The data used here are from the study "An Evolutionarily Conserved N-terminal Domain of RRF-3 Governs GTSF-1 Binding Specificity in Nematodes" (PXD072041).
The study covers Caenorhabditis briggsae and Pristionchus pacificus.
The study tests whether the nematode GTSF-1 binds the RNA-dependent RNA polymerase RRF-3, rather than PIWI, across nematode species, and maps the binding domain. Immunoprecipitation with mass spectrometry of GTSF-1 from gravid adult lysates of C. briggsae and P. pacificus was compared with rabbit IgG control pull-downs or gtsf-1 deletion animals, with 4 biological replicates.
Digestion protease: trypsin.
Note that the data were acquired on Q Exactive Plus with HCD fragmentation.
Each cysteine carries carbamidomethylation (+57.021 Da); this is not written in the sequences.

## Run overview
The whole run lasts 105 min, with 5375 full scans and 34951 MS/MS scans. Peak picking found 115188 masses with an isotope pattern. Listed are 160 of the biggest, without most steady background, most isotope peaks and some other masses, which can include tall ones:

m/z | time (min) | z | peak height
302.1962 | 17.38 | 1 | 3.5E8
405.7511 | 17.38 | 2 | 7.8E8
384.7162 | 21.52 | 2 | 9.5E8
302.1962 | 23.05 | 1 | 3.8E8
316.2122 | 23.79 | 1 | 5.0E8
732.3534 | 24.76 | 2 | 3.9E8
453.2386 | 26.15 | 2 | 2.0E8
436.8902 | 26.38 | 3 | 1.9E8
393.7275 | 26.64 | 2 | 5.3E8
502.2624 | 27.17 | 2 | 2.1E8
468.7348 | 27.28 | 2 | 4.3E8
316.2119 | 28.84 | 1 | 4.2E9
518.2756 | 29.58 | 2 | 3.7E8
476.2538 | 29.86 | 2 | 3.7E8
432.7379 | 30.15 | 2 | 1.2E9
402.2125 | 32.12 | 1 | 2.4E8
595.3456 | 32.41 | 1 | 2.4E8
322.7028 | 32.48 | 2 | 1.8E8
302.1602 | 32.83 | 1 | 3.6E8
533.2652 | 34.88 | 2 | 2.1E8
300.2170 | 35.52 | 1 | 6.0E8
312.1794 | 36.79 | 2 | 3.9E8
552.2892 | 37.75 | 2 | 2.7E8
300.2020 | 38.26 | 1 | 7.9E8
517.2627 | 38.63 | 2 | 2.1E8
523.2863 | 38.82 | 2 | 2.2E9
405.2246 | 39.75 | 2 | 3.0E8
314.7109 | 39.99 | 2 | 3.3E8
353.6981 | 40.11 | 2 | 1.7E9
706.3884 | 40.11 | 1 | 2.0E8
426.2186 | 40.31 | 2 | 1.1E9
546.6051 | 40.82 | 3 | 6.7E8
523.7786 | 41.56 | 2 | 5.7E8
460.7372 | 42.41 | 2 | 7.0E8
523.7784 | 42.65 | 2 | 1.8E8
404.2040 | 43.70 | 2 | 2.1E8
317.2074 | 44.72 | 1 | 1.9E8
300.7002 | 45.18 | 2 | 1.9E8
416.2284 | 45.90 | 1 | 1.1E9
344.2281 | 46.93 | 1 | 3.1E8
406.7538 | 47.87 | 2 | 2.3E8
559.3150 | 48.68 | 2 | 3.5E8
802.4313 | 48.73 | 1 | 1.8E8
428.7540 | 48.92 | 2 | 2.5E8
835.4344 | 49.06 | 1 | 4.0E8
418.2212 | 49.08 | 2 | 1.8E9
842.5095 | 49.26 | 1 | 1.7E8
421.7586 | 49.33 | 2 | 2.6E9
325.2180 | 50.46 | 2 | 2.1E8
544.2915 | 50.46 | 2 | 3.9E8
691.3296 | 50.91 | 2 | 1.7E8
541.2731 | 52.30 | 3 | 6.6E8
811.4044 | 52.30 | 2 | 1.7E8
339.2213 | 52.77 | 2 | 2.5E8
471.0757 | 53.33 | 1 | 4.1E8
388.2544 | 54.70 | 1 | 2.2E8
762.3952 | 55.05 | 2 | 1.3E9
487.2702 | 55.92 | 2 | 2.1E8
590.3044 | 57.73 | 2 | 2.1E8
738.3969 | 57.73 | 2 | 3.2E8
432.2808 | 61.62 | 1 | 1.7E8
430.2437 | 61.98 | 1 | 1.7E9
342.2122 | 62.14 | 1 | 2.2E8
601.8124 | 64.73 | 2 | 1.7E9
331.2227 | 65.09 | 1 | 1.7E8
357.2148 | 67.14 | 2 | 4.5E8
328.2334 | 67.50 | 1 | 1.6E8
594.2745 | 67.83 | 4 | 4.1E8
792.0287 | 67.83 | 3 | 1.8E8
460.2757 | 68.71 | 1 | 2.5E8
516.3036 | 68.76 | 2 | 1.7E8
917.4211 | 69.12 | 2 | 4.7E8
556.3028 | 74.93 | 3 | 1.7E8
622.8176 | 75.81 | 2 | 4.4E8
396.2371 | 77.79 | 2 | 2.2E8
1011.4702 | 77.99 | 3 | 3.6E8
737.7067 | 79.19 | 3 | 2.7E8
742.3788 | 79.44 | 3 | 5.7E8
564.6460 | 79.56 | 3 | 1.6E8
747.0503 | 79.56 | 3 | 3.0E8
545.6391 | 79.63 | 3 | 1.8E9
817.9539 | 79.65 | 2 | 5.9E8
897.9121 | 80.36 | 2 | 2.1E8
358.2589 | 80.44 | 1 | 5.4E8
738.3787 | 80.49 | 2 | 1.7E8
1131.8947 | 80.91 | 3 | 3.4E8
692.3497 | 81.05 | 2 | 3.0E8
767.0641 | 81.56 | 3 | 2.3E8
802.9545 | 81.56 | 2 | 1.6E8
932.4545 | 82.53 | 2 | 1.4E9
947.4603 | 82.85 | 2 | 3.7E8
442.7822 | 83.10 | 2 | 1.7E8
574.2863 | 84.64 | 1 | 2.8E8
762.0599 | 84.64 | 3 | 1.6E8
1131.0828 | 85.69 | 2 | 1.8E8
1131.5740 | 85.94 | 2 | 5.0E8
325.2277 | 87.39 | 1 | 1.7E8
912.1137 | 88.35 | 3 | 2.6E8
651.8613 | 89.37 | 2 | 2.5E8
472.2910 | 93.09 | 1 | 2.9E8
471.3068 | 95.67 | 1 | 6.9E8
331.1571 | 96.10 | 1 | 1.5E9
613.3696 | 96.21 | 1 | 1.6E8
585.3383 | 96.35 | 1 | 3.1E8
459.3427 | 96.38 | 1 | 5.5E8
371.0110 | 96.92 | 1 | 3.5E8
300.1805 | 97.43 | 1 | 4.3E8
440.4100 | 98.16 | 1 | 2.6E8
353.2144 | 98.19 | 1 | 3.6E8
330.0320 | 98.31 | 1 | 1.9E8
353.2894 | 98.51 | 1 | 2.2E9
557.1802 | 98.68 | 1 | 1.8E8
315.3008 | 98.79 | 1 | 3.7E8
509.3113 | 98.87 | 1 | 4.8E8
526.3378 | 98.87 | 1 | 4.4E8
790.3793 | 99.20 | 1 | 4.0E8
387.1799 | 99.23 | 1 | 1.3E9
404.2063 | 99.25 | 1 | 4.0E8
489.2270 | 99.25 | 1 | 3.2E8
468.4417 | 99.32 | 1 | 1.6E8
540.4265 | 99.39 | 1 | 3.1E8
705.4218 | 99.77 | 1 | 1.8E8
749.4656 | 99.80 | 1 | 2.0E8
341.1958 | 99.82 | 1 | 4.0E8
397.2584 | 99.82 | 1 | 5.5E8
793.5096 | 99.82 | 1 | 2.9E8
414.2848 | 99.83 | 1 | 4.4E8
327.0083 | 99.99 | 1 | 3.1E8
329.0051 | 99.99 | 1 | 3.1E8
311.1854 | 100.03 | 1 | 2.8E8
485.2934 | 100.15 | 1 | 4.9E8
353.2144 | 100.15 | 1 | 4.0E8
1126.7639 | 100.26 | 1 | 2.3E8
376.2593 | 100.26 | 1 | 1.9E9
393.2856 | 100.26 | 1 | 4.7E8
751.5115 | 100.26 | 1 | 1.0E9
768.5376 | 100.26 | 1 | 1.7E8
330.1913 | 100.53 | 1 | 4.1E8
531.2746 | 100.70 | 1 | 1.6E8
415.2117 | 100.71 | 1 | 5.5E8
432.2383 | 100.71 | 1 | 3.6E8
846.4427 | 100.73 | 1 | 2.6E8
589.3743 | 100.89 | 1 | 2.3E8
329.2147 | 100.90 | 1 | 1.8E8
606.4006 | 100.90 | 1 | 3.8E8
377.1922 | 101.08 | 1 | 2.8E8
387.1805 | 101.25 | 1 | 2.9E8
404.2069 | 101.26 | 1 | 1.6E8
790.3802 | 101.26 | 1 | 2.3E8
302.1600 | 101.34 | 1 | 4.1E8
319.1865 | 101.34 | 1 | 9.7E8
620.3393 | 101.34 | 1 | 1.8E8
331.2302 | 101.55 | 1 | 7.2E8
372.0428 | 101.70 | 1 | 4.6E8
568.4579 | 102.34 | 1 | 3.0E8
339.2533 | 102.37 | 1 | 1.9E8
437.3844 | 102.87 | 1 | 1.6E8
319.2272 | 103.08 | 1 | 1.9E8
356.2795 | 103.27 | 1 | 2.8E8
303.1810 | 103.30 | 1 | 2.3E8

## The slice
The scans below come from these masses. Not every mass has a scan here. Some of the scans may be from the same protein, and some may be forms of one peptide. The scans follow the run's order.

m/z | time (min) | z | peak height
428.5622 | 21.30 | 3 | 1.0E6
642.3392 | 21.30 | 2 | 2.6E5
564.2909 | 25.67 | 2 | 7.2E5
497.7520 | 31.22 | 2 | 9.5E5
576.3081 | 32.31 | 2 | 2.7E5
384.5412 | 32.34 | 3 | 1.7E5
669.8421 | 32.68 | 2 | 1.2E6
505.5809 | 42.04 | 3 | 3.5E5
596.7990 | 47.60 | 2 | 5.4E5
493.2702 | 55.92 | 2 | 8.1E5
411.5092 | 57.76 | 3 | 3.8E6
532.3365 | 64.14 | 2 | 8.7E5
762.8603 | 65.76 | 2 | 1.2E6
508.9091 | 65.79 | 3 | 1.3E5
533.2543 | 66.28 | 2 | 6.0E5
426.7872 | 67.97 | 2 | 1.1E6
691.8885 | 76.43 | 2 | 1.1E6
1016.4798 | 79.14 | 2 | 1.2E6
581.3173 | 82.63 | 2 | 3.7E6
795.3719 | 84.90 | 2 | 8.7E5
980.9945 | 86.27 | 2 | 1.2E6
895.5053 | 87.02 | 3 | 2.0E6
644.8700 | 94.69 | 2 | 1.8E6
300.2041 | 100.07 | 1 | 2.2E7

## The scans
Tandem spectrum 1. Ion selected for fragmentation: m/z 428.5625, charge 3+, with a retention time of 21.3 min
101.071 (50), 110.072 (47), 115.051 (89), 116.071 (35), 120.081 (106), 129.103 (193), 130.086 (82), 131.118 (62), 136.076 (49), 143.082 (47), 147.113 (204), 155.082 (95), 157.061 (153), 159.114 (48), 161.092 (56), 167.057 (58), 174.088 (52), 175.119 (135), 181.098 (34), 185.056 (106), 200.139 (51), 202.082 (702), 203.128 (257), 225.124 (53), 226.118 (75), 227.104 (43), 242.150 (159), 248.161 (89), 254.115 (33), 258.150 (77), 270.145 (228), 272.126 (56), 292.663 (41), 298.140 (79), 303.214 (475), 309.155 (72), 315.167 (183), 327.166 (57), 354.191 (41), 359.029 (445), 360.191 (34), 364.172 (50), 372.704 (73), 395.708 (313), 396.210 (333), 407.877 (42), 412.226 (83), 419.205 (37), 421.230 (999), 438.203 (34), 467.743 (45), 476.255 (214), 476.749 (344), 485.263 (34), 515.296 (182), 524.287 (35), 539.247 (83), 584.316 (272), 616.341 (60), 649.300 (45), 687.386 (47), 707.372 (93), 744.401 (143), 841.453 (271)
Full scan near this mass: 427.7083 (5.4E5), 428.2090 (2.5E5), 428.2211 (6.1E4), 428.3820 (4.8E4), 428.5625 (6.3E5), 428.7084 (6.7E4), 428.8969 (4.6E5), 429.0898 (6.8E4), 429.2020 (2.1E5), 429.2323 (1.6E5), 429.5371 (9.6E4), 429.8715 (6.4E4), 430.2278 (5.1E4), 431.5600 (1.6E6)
Peak annotations: 175.12 y1, 303.21 y2, 515.30 y4, 258.15 y4²⁺, 616.34 y5, 744.40 y7, 372.70 y7²⁺, 841.45 y8, 421.23 y8²⁺, 485.26 y9²⁺, 202.08 b2, 315.17 b3, 412.23 y8-H2O²⁺, 476.26 y9-H2O²⁺, 476.75 y9-NH3²⁺, 185.06 b2-NH3, 298.14 b3-NH3, 174.09 a2, 155.08 internal PG, 226.12 internal QP, 242.15 internal IQ, 270.15 internal ATP, 327.17 internal PGAT, 539.25 internal PGATPD, 101.07 immonium Q
Proposed peptide: SNIQPGATPDKR (confidence 99%)

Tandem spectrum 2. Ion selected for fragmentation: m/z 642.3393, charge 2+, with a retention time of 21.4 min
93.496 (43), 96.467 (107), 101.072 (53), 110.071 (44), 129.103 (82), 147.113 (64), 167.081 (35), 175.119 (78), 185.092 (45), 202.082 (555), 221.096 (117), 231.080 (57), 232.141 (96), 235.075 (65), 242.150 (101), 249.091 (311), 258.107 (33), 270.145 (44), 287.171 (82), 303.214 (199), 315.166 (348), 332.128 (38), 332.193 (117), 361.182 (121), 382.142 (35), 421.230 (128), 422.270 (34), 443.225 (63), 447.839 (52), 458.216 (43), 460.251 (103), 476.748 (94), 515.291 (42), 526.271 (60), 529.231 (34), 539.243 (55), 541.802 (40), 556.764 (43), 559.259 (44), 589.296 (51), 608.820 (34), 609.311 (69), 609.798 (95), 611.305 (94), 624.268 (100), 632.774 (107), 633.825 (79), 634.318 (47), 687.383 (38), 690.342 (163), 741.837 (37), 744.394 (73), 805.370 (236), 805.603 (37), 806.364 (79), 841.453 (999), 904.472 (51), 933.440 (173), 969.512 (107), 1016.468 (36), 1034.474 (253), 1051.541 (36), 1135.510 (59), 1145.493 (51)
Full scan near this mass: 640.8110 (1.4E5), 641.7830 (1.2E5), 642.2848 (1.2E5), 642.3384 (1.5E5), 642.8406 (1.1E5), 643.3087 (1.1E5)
The same neutral mass as scan 1, at another charge and at about the same time. Recurring here: that scan's b2, b3, y1, y2, y4, y7, y8 and y8²⁺.
Peak annotations: 175.12 y1, 303.21 y2, 515.29 y4, 687.38 y6, 744.39 y7, 841.45 y8, 421.23 y8²⁺, 969.51 y9, 541.80 y10²⁺, 202.08 b2, 315.17 b3, 443.23 b4, 476.75 y9-NH3²⁺, 287.17 a3, 633.83 precursor-NH3²⁺, 242.15 internal IQ, 270.15 internal ATP, 539.24 internal PGATPD, 101.07 immonium Q
Proposed peptide: SNIQPGATPDKR (confidence 99%)
Likely also present: M(+15.99)TTQDTEVEGR (2+), giving 232.14 y2, 249.09 b2, 361.18 y3, 460.25 y4, 589.30 y5, 690.34 y6, 805.37 y7, 1034.47 y9

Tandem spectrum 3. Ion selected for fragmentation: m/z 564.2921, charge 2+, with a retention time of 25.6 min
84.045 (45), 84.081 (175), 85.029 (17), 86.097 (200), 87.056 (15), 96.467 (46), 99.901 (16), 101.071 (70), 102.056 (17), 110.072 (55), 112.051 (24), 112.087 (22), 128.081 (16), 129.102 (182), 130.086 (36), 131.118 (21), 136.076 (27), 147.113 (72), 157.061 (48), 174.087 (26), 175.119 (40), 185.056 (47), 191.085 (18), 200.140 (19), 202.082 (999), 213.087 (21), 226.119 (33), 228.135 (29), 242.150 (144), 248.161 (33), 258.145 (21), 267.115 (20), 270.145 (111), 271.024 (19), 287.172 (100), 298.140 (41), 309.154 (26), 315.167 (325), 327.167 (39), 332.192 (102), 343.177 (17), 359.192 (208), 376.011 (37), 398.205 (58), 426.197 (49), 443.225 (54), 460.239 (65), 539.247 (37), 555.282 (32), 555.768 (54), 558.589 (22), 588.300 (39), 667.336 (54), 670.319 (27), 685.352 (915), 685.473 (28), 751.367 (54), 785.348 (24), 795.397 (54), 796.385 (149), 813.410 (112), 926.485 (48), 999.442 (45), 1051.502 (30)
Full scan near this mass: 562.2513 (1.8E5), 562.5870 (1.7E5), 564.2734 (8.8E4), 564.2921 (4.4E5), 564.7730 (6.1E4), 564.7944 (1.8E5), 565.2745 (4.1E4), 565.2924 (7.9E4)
Relative to scan 2, this peptide measures about 156.09 Da lighter. The peaks in common include scan 2's b2, b3 and b4. Moved by the same mass, divided by the ion's charge: scan 2's y4 to 359.19 (y3 here), y7 to 588.30 (y6 here), y8 to 685.35 (y7 here), y8²⁺ to 343.18 (y7²⁺ here), y9 to 813.41 (y8 here).
Peak annotations: 147.11 y1, 359.19 y3, 460.24 y4, 588.30 y6, 685.35 y7, 343.18 y7²⁺, 813.41 y8, 202.08 b2, 315.17 b3, 443.23 b4, 129.10 y1-H2O, 130.09 y1-NH3, 667.34 y7-H2O, 795.40 y8-H2O, 796.39 y8-NH3, 398.21 y8-H2O²⁺, 185.06 b2-NH3, 298.14 b3-NH3, 426.20 b4-NH3, 751.37 b8-H2O, 174.09 a2, 287.17 a3, 555.28 precursor-H2O²⁺, 200.14 internal NI-CO, 213.09 internal PD, 226.12 internal QP, 228.14 internal NI, 242.15 internal IQ, 270.15 internal ATP, 327.17 internal PGAT, 539.25 internal PGATPD, 84.05 immonium Q-NH3, 84.08 immonium K-NH3, 86.10 immonium L/I, 87.06 immonium N, 101.07 immonium Q
Proposed peptide: SNIQPGATPDK (confidence 90%)

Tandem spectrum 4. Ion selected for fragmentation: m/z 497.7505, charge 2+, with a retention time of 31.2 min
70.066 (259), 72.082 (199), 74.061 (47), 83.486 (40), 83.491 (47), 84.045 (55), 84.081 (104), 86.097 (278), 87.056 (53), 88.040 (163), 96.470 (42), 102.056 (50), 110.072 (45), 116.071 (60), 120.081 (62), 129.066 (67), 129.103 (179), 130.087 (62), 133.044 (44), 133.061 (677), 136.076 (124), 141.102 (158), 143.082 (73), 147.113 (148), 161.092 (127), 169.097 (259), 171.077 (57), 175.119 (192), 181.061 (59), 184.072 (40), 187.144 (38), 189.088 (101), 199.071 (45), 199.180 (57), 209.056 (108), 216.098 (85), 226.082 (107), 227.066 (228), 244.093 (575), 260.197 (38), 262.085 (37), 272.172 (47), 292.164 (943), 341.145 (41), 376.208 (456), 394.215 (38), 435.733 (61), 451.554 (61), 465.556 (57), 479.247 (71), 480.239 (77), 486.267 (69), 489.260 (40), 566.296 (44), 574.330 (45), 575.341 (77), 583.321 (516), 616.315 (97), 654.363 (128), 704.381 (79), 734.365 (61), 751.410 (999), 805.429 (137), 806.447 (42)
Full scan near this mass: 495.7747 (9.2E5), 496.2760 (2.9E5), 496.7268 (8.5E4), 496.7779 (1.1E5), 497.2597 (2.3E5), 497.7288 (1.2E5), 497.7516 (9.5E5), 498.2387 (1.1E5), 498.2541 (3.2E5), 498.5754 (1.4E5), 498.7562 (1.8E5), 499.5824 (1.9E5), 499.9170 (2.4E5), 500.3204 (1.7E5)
Peak annotations: 175.12 y1, 486.27 y4, 583.32 y5, 292.16 y5²⁺, 654.36 y6, 751.41 y7, 376.21 y7²⁺, 244.09 b2, 341.15 b3, 566.30 y5-NH3, 226.08 b2-H2O, 227.07 b2-NH3, 88.04 a1, 216.10 a2, 141.10 internal PA-CO, 169.10 internal PA, 70.07 immonium P, 72.08 immonium V, 84.05 immonium Q-NH3
Proposed peptide: DQPAPPVDR (confidence 80%)

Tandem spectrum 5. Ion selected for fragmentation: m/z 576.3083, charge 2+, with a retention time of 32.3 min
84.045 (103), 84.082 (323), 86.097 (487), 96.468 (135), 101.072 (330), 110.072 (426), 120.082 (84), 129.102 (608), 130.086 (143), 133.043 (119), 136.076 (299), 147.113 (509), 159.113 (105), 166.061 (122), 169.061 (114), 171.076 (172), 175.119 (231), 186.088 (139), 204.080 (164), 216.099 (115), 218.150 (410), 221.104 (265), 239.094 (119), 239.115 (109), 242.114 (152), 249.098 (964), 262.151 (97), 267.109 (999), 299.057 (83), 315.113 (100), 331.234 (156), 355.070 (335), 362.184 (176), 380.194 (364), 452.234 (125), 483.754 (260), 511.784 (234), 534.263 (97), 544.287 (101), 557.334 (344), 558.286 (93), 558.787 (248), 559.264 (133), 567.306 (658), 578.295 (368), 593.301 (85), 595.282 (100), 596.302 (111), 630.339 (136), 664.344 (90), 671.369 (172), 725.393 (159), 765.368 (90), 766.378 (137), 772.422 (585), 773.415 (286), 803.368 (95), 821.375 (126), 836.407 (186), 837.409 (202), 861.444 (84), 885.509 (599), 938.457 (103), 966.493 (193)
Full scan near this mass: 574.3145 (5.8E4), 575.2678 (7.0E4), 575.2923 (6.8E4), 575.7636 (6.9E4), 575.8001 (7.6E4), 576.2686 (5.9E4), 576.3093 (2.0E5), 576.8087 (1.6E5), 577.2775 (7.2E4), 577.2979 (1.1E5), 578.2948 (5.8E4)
Peak annotations: 147.11 y1, 218.15 y2, 331.23 y3, 557.33 y5, 671.37 y6, 772.42 y7, 885.51 y8, 511.78 y9²⁺, 267.11 b2, 380.19 b3, 595.28 b5, 821.38 b7, 129.10 y1-H2O, 130.09 y1-NH3, 249.10 b2-H2O, 362.18 b3-H2O, 803.37 b7-H2O, 239.12 a2, 567.31 precursor-H2O²⁺, 216.10 internal TN, 84.05 immonium E-H2O, 84.08 immonium K-NH3, 86.10 immonium L/I, 110.07 immonium H
Proposed peptide: EHLTNPEIAK (confidence 99%)

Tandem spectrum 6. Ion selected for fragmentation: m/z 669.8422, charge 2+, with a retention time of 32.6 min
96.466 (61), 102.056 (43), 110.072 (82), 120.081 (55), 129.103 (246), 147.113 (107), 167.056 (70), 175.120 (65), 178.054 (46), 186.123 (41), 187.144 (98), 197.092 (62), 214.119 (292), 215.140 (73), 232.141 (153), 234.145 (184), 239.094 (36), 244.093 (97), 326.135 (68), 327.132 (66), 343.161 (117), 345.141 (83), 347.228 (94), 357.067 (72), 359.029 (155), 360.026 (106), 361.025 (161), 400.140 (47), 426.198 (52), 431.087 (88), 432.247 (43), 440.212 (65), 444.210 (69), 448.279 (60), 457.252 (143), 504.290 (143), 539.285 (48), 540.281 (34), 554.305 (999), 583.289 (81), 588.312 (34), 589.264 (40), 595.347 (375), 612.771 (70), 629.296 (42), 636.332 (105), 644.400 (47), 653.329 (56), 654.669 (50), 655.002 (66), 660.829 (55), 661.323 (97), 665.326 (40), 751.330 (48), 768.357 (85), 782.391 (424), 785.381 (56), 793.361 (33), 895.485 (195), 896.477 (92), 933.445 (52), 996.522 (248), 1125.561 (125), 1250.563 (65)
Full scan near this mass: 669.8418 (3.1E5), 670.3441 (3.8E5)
Peak annotations: 175.12 y1, 232.14 y2, 457.25 y4, 554.31 y5, 782.39 y7, 996.52 y9, 1125.56 y10, 214.12 b2, 343.16 b3, 444.21 b4, 785.38 b7, 197.09 b2-NH3, 326.14 b3-NH3, 426.20 b4-H2O, 539.29 b5-H2O, 653.33 b6-H2O, 768.36 b7-NH3, 186.12 a2, 661.32 precursor-NH3²⁺, 187.14 internal TL-CO, 215.14 internal TL, 244.09 internal NE, 327.13 internal NET-H2O, 345.14 internal NET, 102.06 immonium E
Proposed peptide: VNETLNNPPQGR (confidence 99%)

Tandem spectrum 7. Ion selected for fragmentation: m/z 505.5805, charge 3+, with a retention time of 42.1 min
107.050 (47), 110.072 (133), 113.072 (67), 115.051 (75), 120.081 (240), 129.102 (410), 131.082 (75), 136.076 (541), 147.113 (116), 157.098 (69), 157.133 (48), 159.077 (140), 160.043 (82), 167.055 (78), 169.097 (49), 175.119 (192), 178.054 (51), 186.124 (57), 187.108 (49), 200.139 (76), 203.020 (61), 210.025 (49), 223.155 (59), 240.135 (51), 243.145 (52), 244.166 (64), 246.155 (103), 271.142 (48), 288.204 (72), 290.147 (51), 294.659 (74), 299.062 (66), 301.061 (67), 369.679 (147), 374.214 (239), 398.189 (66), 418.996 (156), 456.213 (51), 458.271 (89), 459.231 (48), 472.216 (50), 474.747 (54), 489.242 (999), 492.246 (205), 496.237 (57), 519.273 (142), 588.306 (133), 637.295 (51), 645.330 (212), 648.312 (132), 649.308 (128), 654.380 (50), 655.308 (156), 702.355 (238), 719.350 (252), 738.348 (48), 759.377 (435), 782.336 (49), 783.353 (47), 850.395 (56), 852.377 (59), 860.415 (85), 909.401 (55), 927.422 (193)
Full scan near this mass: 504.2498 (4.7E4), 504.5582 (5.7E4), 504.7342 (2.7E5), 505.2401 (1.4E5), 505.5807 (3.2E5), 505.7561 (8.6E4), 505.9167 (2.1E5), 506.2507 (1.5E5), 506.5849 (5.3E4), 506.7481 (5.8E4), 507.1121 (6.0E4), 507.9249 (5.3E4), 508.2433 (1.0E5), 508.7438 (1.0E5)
Peak annotations: 175.12 y1, 246.16 y2, 374.21 y3, 489.24 y4, 588.31 y5, 294.66 y5²⁺, 645.33 y6, 702.36 y7, 759.38 y8, 860.42 y9, 492.25 b4, 655.31 b5, 927.42 b9, 472.22 y4-NH3, 637.30 b5-H2O, 738.35 b6-H2O, 369.68 b6-H2O²⁺, 398.19 b7-H2O²⁺, 909.40 b9-H2O, 115.05 internal GG, 129.10 internal GV-CO, 157.10 internal GV, 271.14 internal GGGV, 120.08 immonium F, 136.08 immonium Y
Proposed peptide: KTDFYTGGGVDQAR (confidence 99%)
Likely also present: GTMAELCAR (2+), giving 159.08 b2, 519.27 y4, 648.31 y5, 719.35 y6, 850.40 y7

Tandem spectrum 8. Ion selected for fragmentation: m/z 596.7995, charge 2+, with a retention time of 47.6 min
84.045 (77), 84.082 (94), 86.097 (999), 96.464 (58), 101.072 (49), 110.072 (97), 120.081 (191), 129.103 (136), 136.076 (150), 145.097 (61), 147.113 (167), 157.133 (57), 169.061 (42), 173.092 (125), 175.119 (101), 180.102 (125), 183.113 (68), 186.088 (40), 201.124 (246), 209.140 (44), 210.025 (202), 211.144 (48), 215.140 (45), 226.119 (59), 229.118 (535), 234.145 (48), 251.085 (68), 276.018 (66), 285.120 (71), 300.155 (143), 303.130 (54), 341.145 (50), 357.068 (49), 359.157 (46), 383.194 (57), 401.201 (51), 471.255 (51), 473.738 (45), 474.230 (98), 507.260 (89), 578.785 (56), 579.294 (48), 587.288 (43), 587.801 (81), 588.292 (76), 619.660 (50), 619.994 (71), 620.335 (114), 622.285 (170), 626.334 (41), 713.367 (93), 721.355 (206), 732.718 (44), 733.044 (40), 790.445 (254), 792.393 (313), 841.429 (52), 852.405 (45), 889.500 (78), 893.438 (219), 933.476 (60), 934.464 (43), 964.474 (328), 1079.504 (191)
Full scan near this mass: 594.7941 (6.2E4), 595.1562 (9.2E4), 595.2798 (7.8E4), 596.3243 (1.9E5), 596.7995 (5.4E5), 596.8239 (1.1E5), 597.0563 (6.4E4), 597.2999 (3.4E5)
Peak annotations: 147.11 y1, 507.26 y4, 622.29 y5, 721.36 y6, 792.39 y7, 893.44 y8, 964.47 y9, 1079.50 y10, 229.12 b2, 300.16 b3, 401.20 b4, 129.10 y1-H2O, 303.13 y5-NH3²⁺, 473.74 y9-H2O²⁺, 474.23 y9-NH3²⁺, 383.19 b4-H2O, 201.12 a2, 145.10 internal AT-CO, 173.09 internal AT, 359.16 internal DATA, 84.08 immonium K-NH3, 86.10 immonium L/I
Proposed peptide: IDATAVDCTVK (confidence 99%)

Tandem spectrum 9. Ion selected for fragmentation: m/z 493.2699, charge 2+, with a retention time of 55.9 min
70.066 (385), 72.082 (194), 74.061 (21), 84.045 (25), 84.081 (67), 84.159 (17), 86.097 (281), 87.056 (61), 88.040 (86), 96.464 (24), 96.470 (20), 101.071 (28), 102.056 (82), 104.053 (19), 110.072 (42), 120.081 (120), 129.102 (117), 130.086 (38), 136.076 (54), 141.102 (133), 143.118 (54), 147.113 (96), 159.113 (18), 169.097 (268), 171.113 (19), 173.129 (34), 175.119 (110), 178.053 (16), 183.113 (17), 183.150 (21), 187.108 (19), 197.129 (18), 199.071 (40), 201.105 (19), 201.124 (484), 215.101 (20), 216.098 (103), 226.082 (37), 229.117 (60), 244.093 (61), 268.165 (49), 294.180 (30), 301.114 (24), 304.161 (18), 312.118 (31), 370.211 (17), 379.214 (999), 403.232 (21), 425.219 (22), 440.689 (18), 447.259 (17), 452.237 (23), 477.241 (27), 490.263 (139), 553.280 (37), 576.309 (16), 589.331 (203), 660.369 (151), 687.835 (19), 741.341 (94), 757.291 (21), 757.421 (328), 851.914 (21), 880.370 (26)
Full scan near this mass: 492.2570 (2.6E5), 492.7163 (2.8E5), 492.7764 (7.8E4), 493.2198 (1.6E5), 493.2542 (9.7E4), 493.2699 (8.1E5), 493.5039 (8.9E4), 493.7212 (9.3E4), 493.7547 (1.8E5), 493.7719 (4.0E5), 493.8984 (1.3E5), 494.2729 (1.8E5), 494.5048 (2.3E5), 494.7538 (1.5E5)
Peak annotations: 175.12 y1, 304.16 y2, 403.23 y3, 490.26 y4, 589.33 y5, 660.37 y6, 757.42 y7, 379.21 y7²⁺, 229.12 b2, 370.21 y7-H2O²⁺, 88.04 a1, 201.12 a2, 141.10 internal PA-CO, 143.12 internal AV-CO, 159.11 internal VS-CO, 169.10 internal PA, 171.11 internal AV, 187.11 internal VS, 268.17 internal PAV, 70.07 immonium P, 72.08 immonium V, 84.05 immonium E-H2O, 86.10 immonium L/I, 102.06 immonium E
Proposed peptide: DIPAVSVER (confidence 99%)

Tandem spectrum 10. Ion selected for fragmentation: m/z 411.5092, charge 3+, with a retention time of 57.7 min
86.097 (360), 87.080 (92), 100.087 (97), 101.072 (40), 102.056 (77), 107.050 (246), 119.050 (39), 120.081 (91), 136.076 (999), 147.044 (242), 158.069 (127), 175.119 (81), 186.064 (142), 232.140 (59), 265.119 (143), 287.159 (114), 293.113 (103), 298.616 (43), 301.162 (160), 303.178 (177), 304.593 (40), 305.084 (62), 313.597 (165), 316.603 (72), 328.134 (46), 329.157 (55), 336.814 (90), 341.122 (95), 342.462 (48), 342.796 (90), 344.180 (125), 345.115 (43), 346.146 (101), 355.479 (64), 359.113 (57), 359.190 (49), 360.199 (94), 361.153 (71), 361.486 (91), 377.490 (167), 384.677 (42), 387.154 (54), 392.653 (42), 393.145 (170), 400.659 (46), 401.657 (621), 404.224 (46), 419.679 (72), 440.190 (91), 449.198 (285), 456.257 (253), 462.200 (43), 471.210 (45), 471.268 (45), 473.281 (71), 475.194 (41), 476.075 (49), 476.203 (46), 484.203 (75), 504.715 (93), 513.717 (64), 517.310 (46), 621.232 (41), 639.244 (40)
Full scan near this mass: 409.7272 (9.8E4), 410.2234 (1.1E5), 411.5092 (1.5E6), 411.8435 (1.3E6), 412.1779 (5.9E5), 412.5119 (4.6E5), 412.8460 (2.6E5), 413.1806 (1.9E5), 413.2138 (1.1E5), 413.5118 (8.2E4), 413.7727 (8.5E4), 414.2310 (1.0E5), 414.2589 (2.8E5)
Peak annotations: nothing assigned
Proposed peptide: not identified

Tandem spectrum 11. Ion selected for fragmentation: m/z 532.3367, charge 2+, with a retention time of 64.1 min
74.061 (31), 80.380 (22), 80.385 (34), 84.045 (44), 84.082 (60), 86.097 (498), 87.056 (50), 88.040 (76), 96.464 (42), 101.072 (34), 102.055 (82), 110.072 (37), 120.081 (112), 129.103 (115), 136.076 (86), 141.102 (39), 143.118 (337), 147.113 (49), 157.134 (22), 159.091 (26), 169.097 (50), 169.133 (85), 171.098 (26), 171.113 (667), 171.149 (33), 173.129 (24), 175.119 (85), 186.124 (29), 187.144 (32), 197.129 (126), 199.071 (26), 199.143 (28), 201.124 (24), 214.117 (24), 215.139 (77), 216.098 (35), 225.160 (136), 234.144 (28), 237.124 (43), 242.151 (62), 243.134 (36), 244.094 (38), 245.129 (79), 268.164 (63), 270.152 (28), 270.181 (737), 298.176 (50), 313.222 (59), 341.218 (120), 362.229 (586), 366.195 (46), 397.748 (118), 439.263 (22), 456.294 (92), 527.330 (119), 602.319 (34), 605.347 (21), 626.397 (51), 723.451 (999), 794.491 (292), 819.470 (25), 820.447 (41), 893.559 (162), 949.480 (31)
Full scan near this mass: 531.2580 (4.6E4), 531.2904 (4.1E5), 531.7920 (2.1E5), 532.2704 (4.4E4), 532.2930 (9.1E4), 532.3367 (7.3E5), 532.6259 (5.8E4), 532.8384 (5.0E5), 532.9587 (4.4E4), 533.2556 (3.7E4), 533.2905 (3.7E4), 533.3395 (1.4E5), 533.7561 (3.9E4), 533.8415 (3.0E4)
Peak annotations: 175.12 y1, 456.29 y4, 527.33 y5, 626.40 y6, 723.45 y7, 362.23 y7²⁺, 794.49 y8, 397.75 y8²⁺, 893.56 y9, 171.11 b2, 270.18 b3, 341.22 b4, 439.26 y4-NH3, 143.12 a2, 313.22 a4, 141.10 internal AP-CO, 169.10 internal AP, 169.13 internal PV-CO, 171.15 internal VV-CO, 197.13 internal PV, 199.14 internal VV, 268.16 internal VAP, 86.10 immonium L/I
Proposed peptide: AVVAPVAPLAR (confidence 99%)

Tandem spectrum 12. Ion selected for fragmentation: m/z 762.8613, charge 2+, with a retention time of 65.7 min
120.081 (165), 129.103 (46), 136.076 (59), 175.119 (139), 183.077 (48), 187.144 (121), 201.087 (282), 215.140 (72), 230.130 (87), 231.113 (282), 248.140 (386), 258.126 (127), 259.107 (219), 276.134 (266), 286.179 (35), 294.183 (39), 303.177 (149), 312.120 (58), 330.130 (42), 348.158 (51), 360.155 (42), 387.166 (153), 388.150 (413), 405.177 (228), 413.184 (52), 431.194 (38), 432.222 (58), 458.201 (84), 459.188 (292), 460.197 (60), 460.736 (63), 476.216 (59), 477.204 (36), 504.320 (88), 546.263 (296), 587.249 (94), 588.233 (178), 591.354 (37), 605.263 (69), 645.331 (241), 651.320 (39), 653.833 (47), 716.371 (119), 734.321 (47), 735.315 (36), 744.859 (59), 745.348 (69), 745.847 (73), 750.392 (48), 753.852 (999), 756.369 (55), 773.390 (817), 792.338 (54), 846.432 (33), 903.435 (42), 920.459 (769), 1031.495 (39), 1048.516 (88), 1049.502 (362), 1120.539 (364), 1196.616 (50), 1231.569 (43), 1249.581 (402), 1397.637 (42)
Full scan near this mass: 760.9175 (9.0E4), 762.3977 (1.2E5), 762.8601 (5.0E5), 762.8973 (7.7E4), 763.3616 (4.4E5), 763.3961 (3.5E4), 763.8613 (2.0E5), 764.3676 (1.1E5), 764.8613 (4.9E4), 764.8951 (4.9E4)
Peak annotations: 175.12 y1, 303.18 y2, 432.22 y3, 546.26 y4, 645.33 y5, 716.37 y6, 773.39 y7, 920.46 y8, 460.74 y8²⁺, 1049.50 y9, 1120.54 y10, 1249.58 y11, 276.13 b2, 405.18 b3, 476.22 b4, 605.26 b5, 756.37 y7-NH3, 903.44 y8-NH3, 1031.50 y9-H2O, 1231.57 y11-H2O, 258.13 b2-H2O, 259.11 b2-NH3, 387.17 b3-H2O, 388.15 b3-NH3, 458.20 b4-H2O, 459.19 b4-NH3, 587.25 b5-H2O, 588.23 b5-NH3, 734.32 b6-H2O, 248.14 a2, 753.85 precursor-H2O²⁺, 183.08 internal EA-H2O, 201.09 internal EA, 312.12 internal EAE-H2O, 330.13 internal EAE, 348.16 internal FEA, 120.08 immonium F
Proposed peptide: QFEAEFGAVNEQR (confidence 99%)

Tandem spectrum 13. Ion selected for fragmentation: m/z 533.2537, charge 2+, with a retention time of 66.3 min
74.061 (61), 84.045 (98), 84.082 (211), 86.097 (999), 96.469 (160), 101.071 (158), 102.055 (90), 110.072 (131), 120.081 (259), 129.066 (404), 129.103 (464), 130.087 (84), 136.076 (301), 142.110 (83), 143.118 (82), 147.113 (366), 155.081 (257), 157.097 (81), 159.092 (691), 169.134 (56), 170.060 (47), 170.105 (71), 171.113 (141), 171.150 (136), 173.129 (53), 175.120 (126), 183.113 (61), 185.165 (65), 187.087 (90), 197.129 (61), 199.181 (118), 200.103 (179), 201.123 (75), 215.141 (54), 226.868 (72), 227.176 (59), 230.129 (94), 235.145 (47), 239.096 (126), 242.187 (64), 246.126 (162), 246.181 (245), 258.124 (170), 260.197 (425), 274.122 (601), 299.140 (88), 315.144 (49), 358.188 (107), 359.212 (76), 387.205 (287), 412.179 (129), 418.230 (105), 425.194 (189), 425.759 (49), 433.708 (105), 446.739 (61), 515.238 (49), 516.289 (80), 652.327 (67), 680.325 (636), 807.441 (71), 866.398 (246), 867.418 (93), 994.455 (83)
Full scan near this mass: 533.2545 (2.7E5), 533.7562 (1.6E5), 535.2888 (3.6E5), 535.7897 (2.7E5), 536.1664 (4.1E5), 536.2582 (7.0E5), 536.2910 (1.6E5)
Peak annotations: 147.11 y1, 246.18 y2, 418.23 y4, 680.33 y6, 866.40 y7, 433.71 y7²⁺, 994.46 y9, 129.07 b2, 200.10 b3, 129.10 y1-H2O, 130.09 y1-NH3, 258.12 y5-H2O²⁺, 425.19 y7-NH3²⁺, 515.24 b5-H2O, 101.07 a2, 315.14 internal GAW, 84.08 immonium K-NH3, 120.08 immonium F, 159.09 immonium W
Proposed peptide: AGAWFDGDVK (confidence 90%)

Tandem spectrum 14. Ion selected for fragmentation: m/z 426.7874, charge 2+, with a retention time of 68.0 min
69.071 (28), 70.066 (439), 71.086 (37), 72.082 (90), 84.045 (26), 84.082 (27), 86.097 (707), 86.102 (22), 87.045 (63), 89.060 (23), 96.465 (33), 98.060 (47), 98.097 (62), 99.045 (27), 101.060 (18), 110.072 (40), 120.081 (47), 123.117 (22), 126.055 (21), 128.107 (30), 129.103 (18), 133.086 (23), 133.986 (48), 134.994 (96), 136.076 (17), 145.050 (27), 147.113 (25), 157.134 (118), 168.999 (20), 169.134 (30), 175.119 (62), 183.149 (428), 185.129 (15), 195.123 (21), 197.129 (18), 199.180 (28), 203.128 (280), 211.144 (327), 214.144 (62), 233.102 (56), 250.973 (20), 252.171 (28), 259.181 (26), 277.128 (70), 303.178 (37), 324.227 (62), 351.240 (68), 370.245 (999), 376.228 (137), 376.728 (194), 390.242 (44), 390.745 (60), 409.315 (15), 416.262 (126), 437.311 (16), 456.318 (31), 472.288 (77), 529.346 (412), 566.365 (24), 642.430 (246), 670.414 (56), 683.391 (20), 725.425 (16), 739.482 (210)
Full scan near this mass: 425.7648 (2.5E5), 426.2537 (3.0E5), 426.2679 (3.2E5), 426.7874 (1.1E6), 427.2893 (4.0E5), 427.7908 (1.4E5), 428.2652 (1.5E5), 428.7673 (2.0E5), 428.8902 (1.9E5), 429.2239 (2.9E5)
Peak annotations: 175.12 y1, 303.18 y2, 416.26 y3, 529.35 y4, 642.43 y5, 739.48 y6, 370.25 y6²⁺, 211.14 b2, 324.23 b3, 437.31 b4, 183.15 a2, 409.32 a4, 70.07 immonium P, 84.05 immonium Q-NH3, 86.10 immonium L/I
Proposed peptide: IPILIQR (confidence 50%); else IPILLQR (confidence 50%)

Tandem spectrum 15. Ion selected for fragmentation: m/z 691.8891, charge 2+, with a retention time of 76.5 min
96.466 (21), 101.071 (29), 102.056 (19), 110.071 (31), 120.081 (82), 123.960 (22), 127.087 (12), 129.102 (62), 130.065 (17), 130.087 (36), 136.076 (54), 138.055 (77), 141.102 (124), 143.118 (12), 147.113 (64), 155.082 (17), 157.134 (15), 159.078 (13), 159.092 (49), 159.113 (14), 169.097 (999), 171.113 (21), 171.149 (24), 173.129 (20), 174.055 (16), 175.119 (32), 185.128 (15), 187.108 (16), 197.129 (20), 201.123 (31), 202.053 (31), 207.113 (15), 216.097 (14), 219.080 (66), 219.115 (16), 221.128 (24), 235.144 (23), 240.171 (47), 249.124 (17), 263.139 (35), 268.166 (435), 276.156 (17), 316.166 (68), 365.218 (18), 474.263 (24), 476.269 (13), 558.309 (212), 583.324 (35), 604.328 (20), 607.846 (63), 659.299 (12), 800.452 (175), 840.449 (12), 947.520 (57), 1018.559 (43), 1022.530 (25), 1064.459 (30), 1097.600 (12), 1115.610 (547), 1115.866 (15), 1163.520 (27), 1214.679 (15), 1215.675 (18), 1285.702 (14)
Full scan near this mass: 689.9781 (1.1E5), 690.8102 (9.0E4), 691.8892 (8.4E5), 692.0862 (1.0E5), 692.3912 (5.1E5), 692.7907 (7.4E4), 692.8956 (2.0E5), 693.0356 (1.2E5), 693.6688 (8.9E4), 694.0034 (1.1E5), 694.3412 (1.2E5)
Peak annotations: 147.11 y1, 276.16 y2, 476.27 y4, 604.33 y5, 800.45 y7, 947.52 y8, 474.26 y8²⁺, 1018.56 y9, 1115.61 y10, 558.31 y10²⁺, 1214.68 y11, 607.85 y11²⁺, 169.10 b2, 268.17 b3, 365.22 b4, 583.32 b6, 129.10 y1-H2O, 130.09 y1-NH3, 1097.60 y10-H2O, 141.10 a2, 240.17 a3, 143.12 internal AV-CO, 171.11 internal AV, 173.13 internal TV-CO, 197.13 internal VP, 201.12 internal TV, 219.12 internal AF, 316.17 internal PAF, 101.07 immonium Q, 102.06 immonium E, 120.08 immonium F, 1215.68 y11 M+1
Proposed peptide: PAVPAFPVQTVEK (confidence 99%)

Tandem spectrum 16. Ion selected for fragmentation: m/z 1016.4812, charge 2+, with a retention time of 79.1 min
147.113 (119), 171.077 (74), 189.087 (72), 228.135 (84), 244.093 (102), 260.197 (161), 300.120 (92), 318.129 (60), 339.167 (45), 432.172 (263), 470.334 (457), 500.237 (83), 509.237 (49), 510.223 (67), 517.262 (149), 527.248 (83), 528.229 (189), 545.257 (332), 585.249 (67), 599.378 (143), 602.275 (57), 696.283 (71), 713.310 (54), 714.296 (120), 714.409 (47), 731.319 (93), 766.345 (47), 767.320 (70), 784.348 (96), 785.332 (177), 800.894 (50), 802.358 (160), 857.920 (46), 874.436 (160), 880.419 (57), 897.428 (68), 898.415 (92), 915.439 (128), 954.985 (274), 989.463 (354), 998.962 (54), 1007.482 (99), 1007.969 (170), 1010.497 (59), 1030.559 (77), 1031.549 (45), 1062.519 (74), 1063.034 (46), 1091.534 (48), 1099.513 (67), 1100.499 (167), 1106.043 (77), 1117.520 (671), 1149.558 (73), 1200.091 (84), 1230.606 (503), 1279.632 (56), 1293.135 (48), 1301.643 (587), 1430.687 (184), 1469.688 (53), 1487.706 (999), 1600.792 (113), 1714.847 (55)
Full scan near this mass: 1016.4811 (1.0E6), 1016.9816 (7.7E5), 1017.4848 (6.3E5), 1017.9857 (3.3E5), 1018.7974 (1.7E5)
Peak annotations: 147.11 y1, 260.20 y2, 470.33 y4, 599.38 y5, 714.41 y6, 874.44 y7, 989.46 y8, 1117.52 y9, 1230.61 y10, 1301.64 y11, 1430.69 y12, 1487.71 y13, 1600.79 y14, 800.89 y14²⁺, 1714.85 y15, 857.92 y15²⁺, 189.09 b2, 318.13 b3, 432.17 b4, 545.26 b5, 602.28 b6, 731.32 b7, 802.36 b8, 915.44 b9, 1099.51 y9-H2O, 1100.50 y9-NH3, 1469.69 y13-H2O, 171.08 b2-H2O, 300.12 b3-H2O, 527.25 b5-H2O, 528.23 b5-NH3, 585.25 b6-NH3, 713.31 b7-H2O, 714.30 b7-NH3, 784.35 b8-H2O, 785.33 b8-NH3, 897.43 b9-H2O, 898.42 b9-NH3, 517.26 a5, 1007.48 precursor-H2O²⁺, 1007.97 precursor-NH3²⁺, 228.14 internal NL, 244.09 internal EN
Proposed peptide: STENLGEAIQDCDEPILK (confidence 99%)

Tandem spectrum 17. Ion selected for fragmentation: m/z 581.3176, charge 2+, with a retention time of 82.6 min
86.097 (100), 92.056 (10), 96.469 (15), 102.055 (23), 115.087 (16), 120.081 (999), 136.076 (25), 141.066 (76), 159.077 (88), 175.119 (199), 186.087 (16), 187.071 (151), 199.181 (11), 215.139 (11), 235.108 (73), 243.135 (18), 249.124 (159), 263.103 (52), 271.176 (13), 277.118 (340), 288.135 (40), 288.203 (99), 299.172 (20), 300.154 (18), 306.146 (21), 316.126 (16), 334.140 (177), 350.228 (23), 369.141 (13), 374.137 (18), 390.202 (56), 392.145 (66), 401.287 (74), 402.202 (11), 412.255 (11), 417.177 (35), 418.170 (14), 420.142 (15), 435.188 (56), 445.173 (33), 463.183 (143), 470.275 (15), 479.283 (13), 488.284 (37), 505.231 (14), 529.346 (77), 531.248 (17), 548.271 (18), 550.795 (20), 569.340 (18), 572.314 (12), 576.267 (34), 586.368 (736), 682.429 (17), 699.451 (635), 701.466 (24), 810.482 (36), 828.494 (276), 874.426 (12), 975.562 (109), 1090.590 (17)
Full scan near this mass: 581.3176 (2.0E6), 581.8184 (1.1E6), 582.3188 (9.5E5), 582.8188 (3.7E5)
Peak annotations: 175.12 y1, 288.20 y2, 401.29 y3, 529.35 y4, 586.37 y5, 699.45 y6, 350.23 y6²⁺, 828.49 y7, 975.56 y8, 488.28 y8²⁺, 1090.59 y9, 187.07 b2, 334.14 b3, 463.18 b4, 576.27 b5, 874.43 b8, 271.18 y2-NH3, 569.34 y5-NH3, 682.43 y6-NH3, 810.48 y7-H2O, 479.28 y8-H2O²⁺, 316.13 b3-H2O, 445.17 b4-H2O, 159.08 a2, 306.15 a3, 435.19 a4, 548.27 a5, 572.31 precursor-H2O²⁺, 186.09 internal GQ, 215.14 internal EL-CO, 235.11 internal DF-CO, 243.14 internal EL, 249.12 internal FE-CO, 263.10 internal DF, 277.12 internal FE, 299.17 internal LGQ, 300.15 internal ELG, 374.14 internal DFE-H2O, 390.20 internal FEL, 392.15 internal DFE, 412.26 internal LGQI, 505.23 internal DFEL, 86.10 immonium L/I, 102.06 immonium E, 120.08 immonium F
Proposed peptide: ADFELGQIIR (confidence 99%)

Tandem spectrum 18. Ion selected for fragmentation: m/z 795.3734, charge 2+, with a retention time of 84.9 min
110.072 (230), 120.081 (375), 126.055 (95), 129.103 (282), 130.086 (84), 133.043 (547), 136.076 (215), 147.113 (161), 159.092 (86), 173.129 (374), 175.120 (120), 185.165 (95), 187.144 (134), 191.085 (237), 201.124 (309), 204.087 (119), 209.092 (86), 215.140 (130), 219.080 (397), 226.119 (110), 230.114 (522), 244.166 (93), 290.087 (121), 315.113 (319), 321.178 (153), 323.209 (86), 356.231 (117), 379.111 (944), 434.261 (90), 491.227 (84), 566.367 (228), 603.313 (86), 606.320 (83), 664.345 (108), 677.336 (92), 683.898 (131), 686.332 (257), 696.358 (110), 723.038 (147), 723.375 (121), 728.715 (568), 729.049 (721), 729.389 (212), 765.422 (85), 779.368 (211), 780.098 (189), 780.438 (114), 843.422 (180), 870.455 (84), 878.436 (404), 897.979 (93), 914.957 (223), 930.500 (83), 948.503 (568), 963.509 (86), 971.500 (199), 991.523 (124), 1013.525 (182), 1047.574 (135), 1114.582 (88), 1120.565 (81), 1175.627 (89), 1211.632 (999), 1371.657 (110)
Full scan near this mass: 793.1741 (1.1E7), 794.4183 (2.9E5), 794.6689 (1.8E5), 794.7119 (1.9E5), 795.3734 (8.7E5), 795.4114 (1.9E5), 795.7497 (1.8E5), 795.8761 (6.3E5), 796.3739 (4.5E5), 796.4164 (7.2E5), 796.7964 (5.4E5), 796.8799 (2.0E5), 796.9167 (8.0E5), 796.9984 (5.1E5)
Peak annotations: 147.11 y1, 321.18 y3, 434.26 y4, 696.36 y6, 843.42 y7, 1013.53 y9, 1114.58 y10, 1211.63 y11, 606.32 y11²⁺, 1371.66 y12, 686.33 y12²⁺, 219.08 b2, 379.11 b3, 129.10 y1-H2O, 130.09 y1-NH3, 677.34 y12-H2O²⁺, 315.11 b3-CH4SO, 191.09 a2, 120.08 immonium F, 133.04 immonium C(cam)
Proposed peptide: M(+15.99)ACPTGLFFDISSK (confidence 99%)

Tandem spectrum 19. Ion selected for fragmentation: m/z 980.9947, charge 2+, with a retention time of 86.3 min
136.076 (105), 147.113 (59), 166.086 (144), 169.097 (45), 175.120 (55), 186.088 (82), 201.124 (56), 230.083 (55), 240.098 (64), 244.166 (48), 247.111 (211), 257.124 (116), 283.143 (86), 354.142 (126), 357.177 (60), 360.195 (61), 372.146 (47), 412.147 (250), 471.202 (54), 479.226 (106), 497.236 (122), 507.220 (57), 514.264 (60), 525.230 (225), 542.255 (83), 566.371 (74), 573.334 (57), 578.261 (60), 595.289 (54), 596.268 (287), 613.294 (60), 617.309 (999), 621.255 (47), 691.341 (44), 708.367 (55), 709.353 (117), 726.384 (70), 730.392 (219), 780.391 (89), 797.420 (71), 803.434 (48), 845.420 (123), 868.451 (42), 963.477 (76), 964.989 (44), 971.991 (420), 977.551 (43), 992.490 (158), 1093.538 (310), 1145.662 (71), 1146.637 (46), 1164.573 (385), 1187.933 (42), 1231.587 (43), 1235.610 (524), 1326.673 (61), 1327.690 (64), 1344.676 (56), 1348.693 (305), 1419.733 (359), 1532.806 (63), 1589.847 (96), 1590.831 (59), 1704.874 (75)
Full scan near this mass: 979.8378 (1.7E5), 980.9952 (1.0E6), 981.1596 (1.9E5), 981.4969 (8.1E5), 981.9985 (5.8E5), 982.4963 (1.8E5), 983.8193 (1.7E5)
Peak annotations: nothing assigned
Proposed peptide: not identified

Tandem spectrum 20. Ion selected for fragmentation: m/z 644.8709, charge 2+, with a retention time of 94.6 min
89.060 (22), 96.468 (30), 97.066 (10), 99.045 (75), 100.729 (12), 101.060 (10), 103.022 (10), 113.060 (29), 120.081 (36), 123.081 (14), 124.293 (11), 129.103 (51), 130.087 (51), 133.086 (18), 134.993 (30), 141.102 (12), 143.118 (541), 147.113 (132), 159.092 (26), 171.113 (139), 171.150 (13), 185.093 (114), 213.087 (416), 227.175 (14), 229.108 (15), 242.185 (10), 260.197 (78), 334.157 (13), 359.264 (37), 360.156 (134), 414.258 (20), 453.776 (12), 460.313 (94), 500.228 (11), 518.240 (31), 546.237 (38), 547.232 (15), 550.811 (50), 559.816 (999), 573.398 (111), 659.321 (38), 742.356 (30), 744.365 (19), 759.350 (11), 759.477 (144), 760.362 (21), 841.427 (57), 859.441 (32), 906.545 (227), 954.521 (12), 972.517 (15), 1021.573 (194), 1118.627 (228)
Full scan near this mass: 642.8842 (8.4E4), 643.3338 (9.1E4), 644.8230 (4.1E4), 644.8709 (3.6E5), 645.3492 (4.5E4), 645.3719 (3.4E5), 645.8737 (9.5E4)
Peak annotations: 147.11 y1, 260.20 y2, 359.26 y3, 460.31 y4, 573.40 y5, 759.48 y6, 906.55 y7, 453.78 y7²⁺, 1021.57 y8, 1118.63 y9, 559.82 y9²⁺, 171.11 b2, 129.10 y1-H2O, 130.09 y1-NH3, 242.19 y2-H2O, 550.81 y9-H2O²⁺, 143.12 a2, 185.09 internal PD-CO, 213.09 internal PD, 334.16 internal FW, 360.16 internal PDF, 546.24 internal PDFW, 659.32 internal PDFWL, 760.36 internal PDFWLT, 120.08 immonium F, 159.09 immonium W
Proposed peptide: GIPDFWLTVLK (confidence 99%)

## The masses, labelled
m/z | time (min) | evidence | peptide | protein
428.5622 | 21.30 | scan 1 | SNIQPGATPDKR | Proteasomal ubiquitin receptor ADRM1 homolog (A0A8R1UFE8)
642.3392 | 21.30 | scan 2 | SNIQPGATPDKR | Proteasomal ubiquitin receptor ADRM1 homolog (A0A8R1UFE8)
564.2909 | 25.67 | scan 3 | SNIQPGATPDK | Proteasomal ubiquitin receptor ADRM1 homolog (A0A8R1UFE8)
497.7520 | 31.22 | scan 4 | DQPAPPVDR (uncertain) | Carbohydrate-binding protein (A0A2A6B4T7), if the peptide is right
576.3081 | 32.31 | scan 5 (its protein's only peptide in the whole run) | EHLTNPEIAK | Stress-induced-phosphoprotein 1 (A0A2A6CGM8) (rests on one peptide)
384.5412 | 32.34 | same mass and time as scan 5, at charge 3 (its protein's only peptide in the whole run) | EHLTNPEIAK | Stress-induced-phosphoprotein 1 (A0A2A6CGM8) (rests on one peptide)
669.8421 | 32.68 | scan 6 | VNETLNNPPQGR | Proteasomal ubiquitin receptor ADRM1 homolog (A0A8R1UFE8)
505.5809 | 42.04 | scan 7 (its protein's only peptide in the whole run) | KTDFYTGGGVDQAR | Nuclear migration protein nudC (A0A8R1Y991) (rests on one peptide)
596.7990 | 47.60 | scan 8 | IDATAVDCTVK | Carbohydrate-binding protein (A0A2A6B4T7)
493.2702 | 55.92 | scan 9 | DIPAVSVER | Carbohydrate-binding protein (A0A2A6B4T7)
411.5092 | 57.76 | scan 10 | unknown | -
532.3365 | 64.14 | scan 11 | AVVAPVAPLAR | Carbohydrate-binding protein (A0A2A6B4T7)
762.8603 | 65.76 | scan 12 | QFEAEFGAVNEQR | Nap-1 (A0A2A6BVN8)
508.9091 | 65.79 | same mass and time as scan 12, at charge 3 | QFEAEFGAVNEQR | Nap-1 (A0A2A6BVN8)
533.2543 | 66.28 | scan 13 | AGAWFDGDVK | Carbohydrate-binding protein (A0A2A6B4T7)
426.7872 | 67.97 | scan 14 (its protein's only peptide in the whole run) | IPILIQR (I or L uncertain) | mitogen-activated protein kinase (A0A2A6BI06) (rests on one peptide)
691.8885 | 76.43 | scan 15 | PAVPAFPVQTVEK | Carbohydrate-binding protein (A0A2A6B4T7)
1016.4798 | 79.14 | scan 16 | STENLGEAIQDCDEPILK | Nap-1 (A0A2A6BVN8)
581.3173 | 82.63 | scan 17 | ADFELGQIIR | Nap-1 (A0A2A6BVN8)
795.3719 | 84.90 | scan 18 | M(+15.99)ACPTGLFFDISSK | Carbohydrate-binding protein (A0A2A6B4T7)
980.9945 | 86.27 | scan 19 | unknown | -
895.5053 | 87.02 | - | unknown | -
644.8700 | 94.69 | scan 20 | GIPDFWLTVLK | Nap-1 (A0A2A6BVN8)
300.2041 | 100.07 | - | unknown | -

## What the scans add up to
- Scans 1, 2, 3 and 6: 3 peptides of Proteasomal ubiquitin receptor ADRM1 homolog (WBGene00115072, A0A8R1UFE8, Pristionchus pacificus). These scans cover residues 24-35 and 123-134 of its 396 residues.
- Scans 8, 9, 11, 13, 15 and 18: 6 peptides of Carbohydrate-binding protein (WBGene00109749, A0A2A6B4T7, Pristionchus pacificus). These scans cover residues 433-453, 1214-1222, 1780-1790, 2363-2376 and 2496-2508 of its 3803 residues. Scan 4 may belong here too.
- Scans 12, 16, 17 and 20: 4 peptides of Nap-1 (WBGene00103259, A0A2A6BVN8, Pristionchus pacificus). These scans cover residues 72-84, 127-155 and 285-294 of its 694 residues.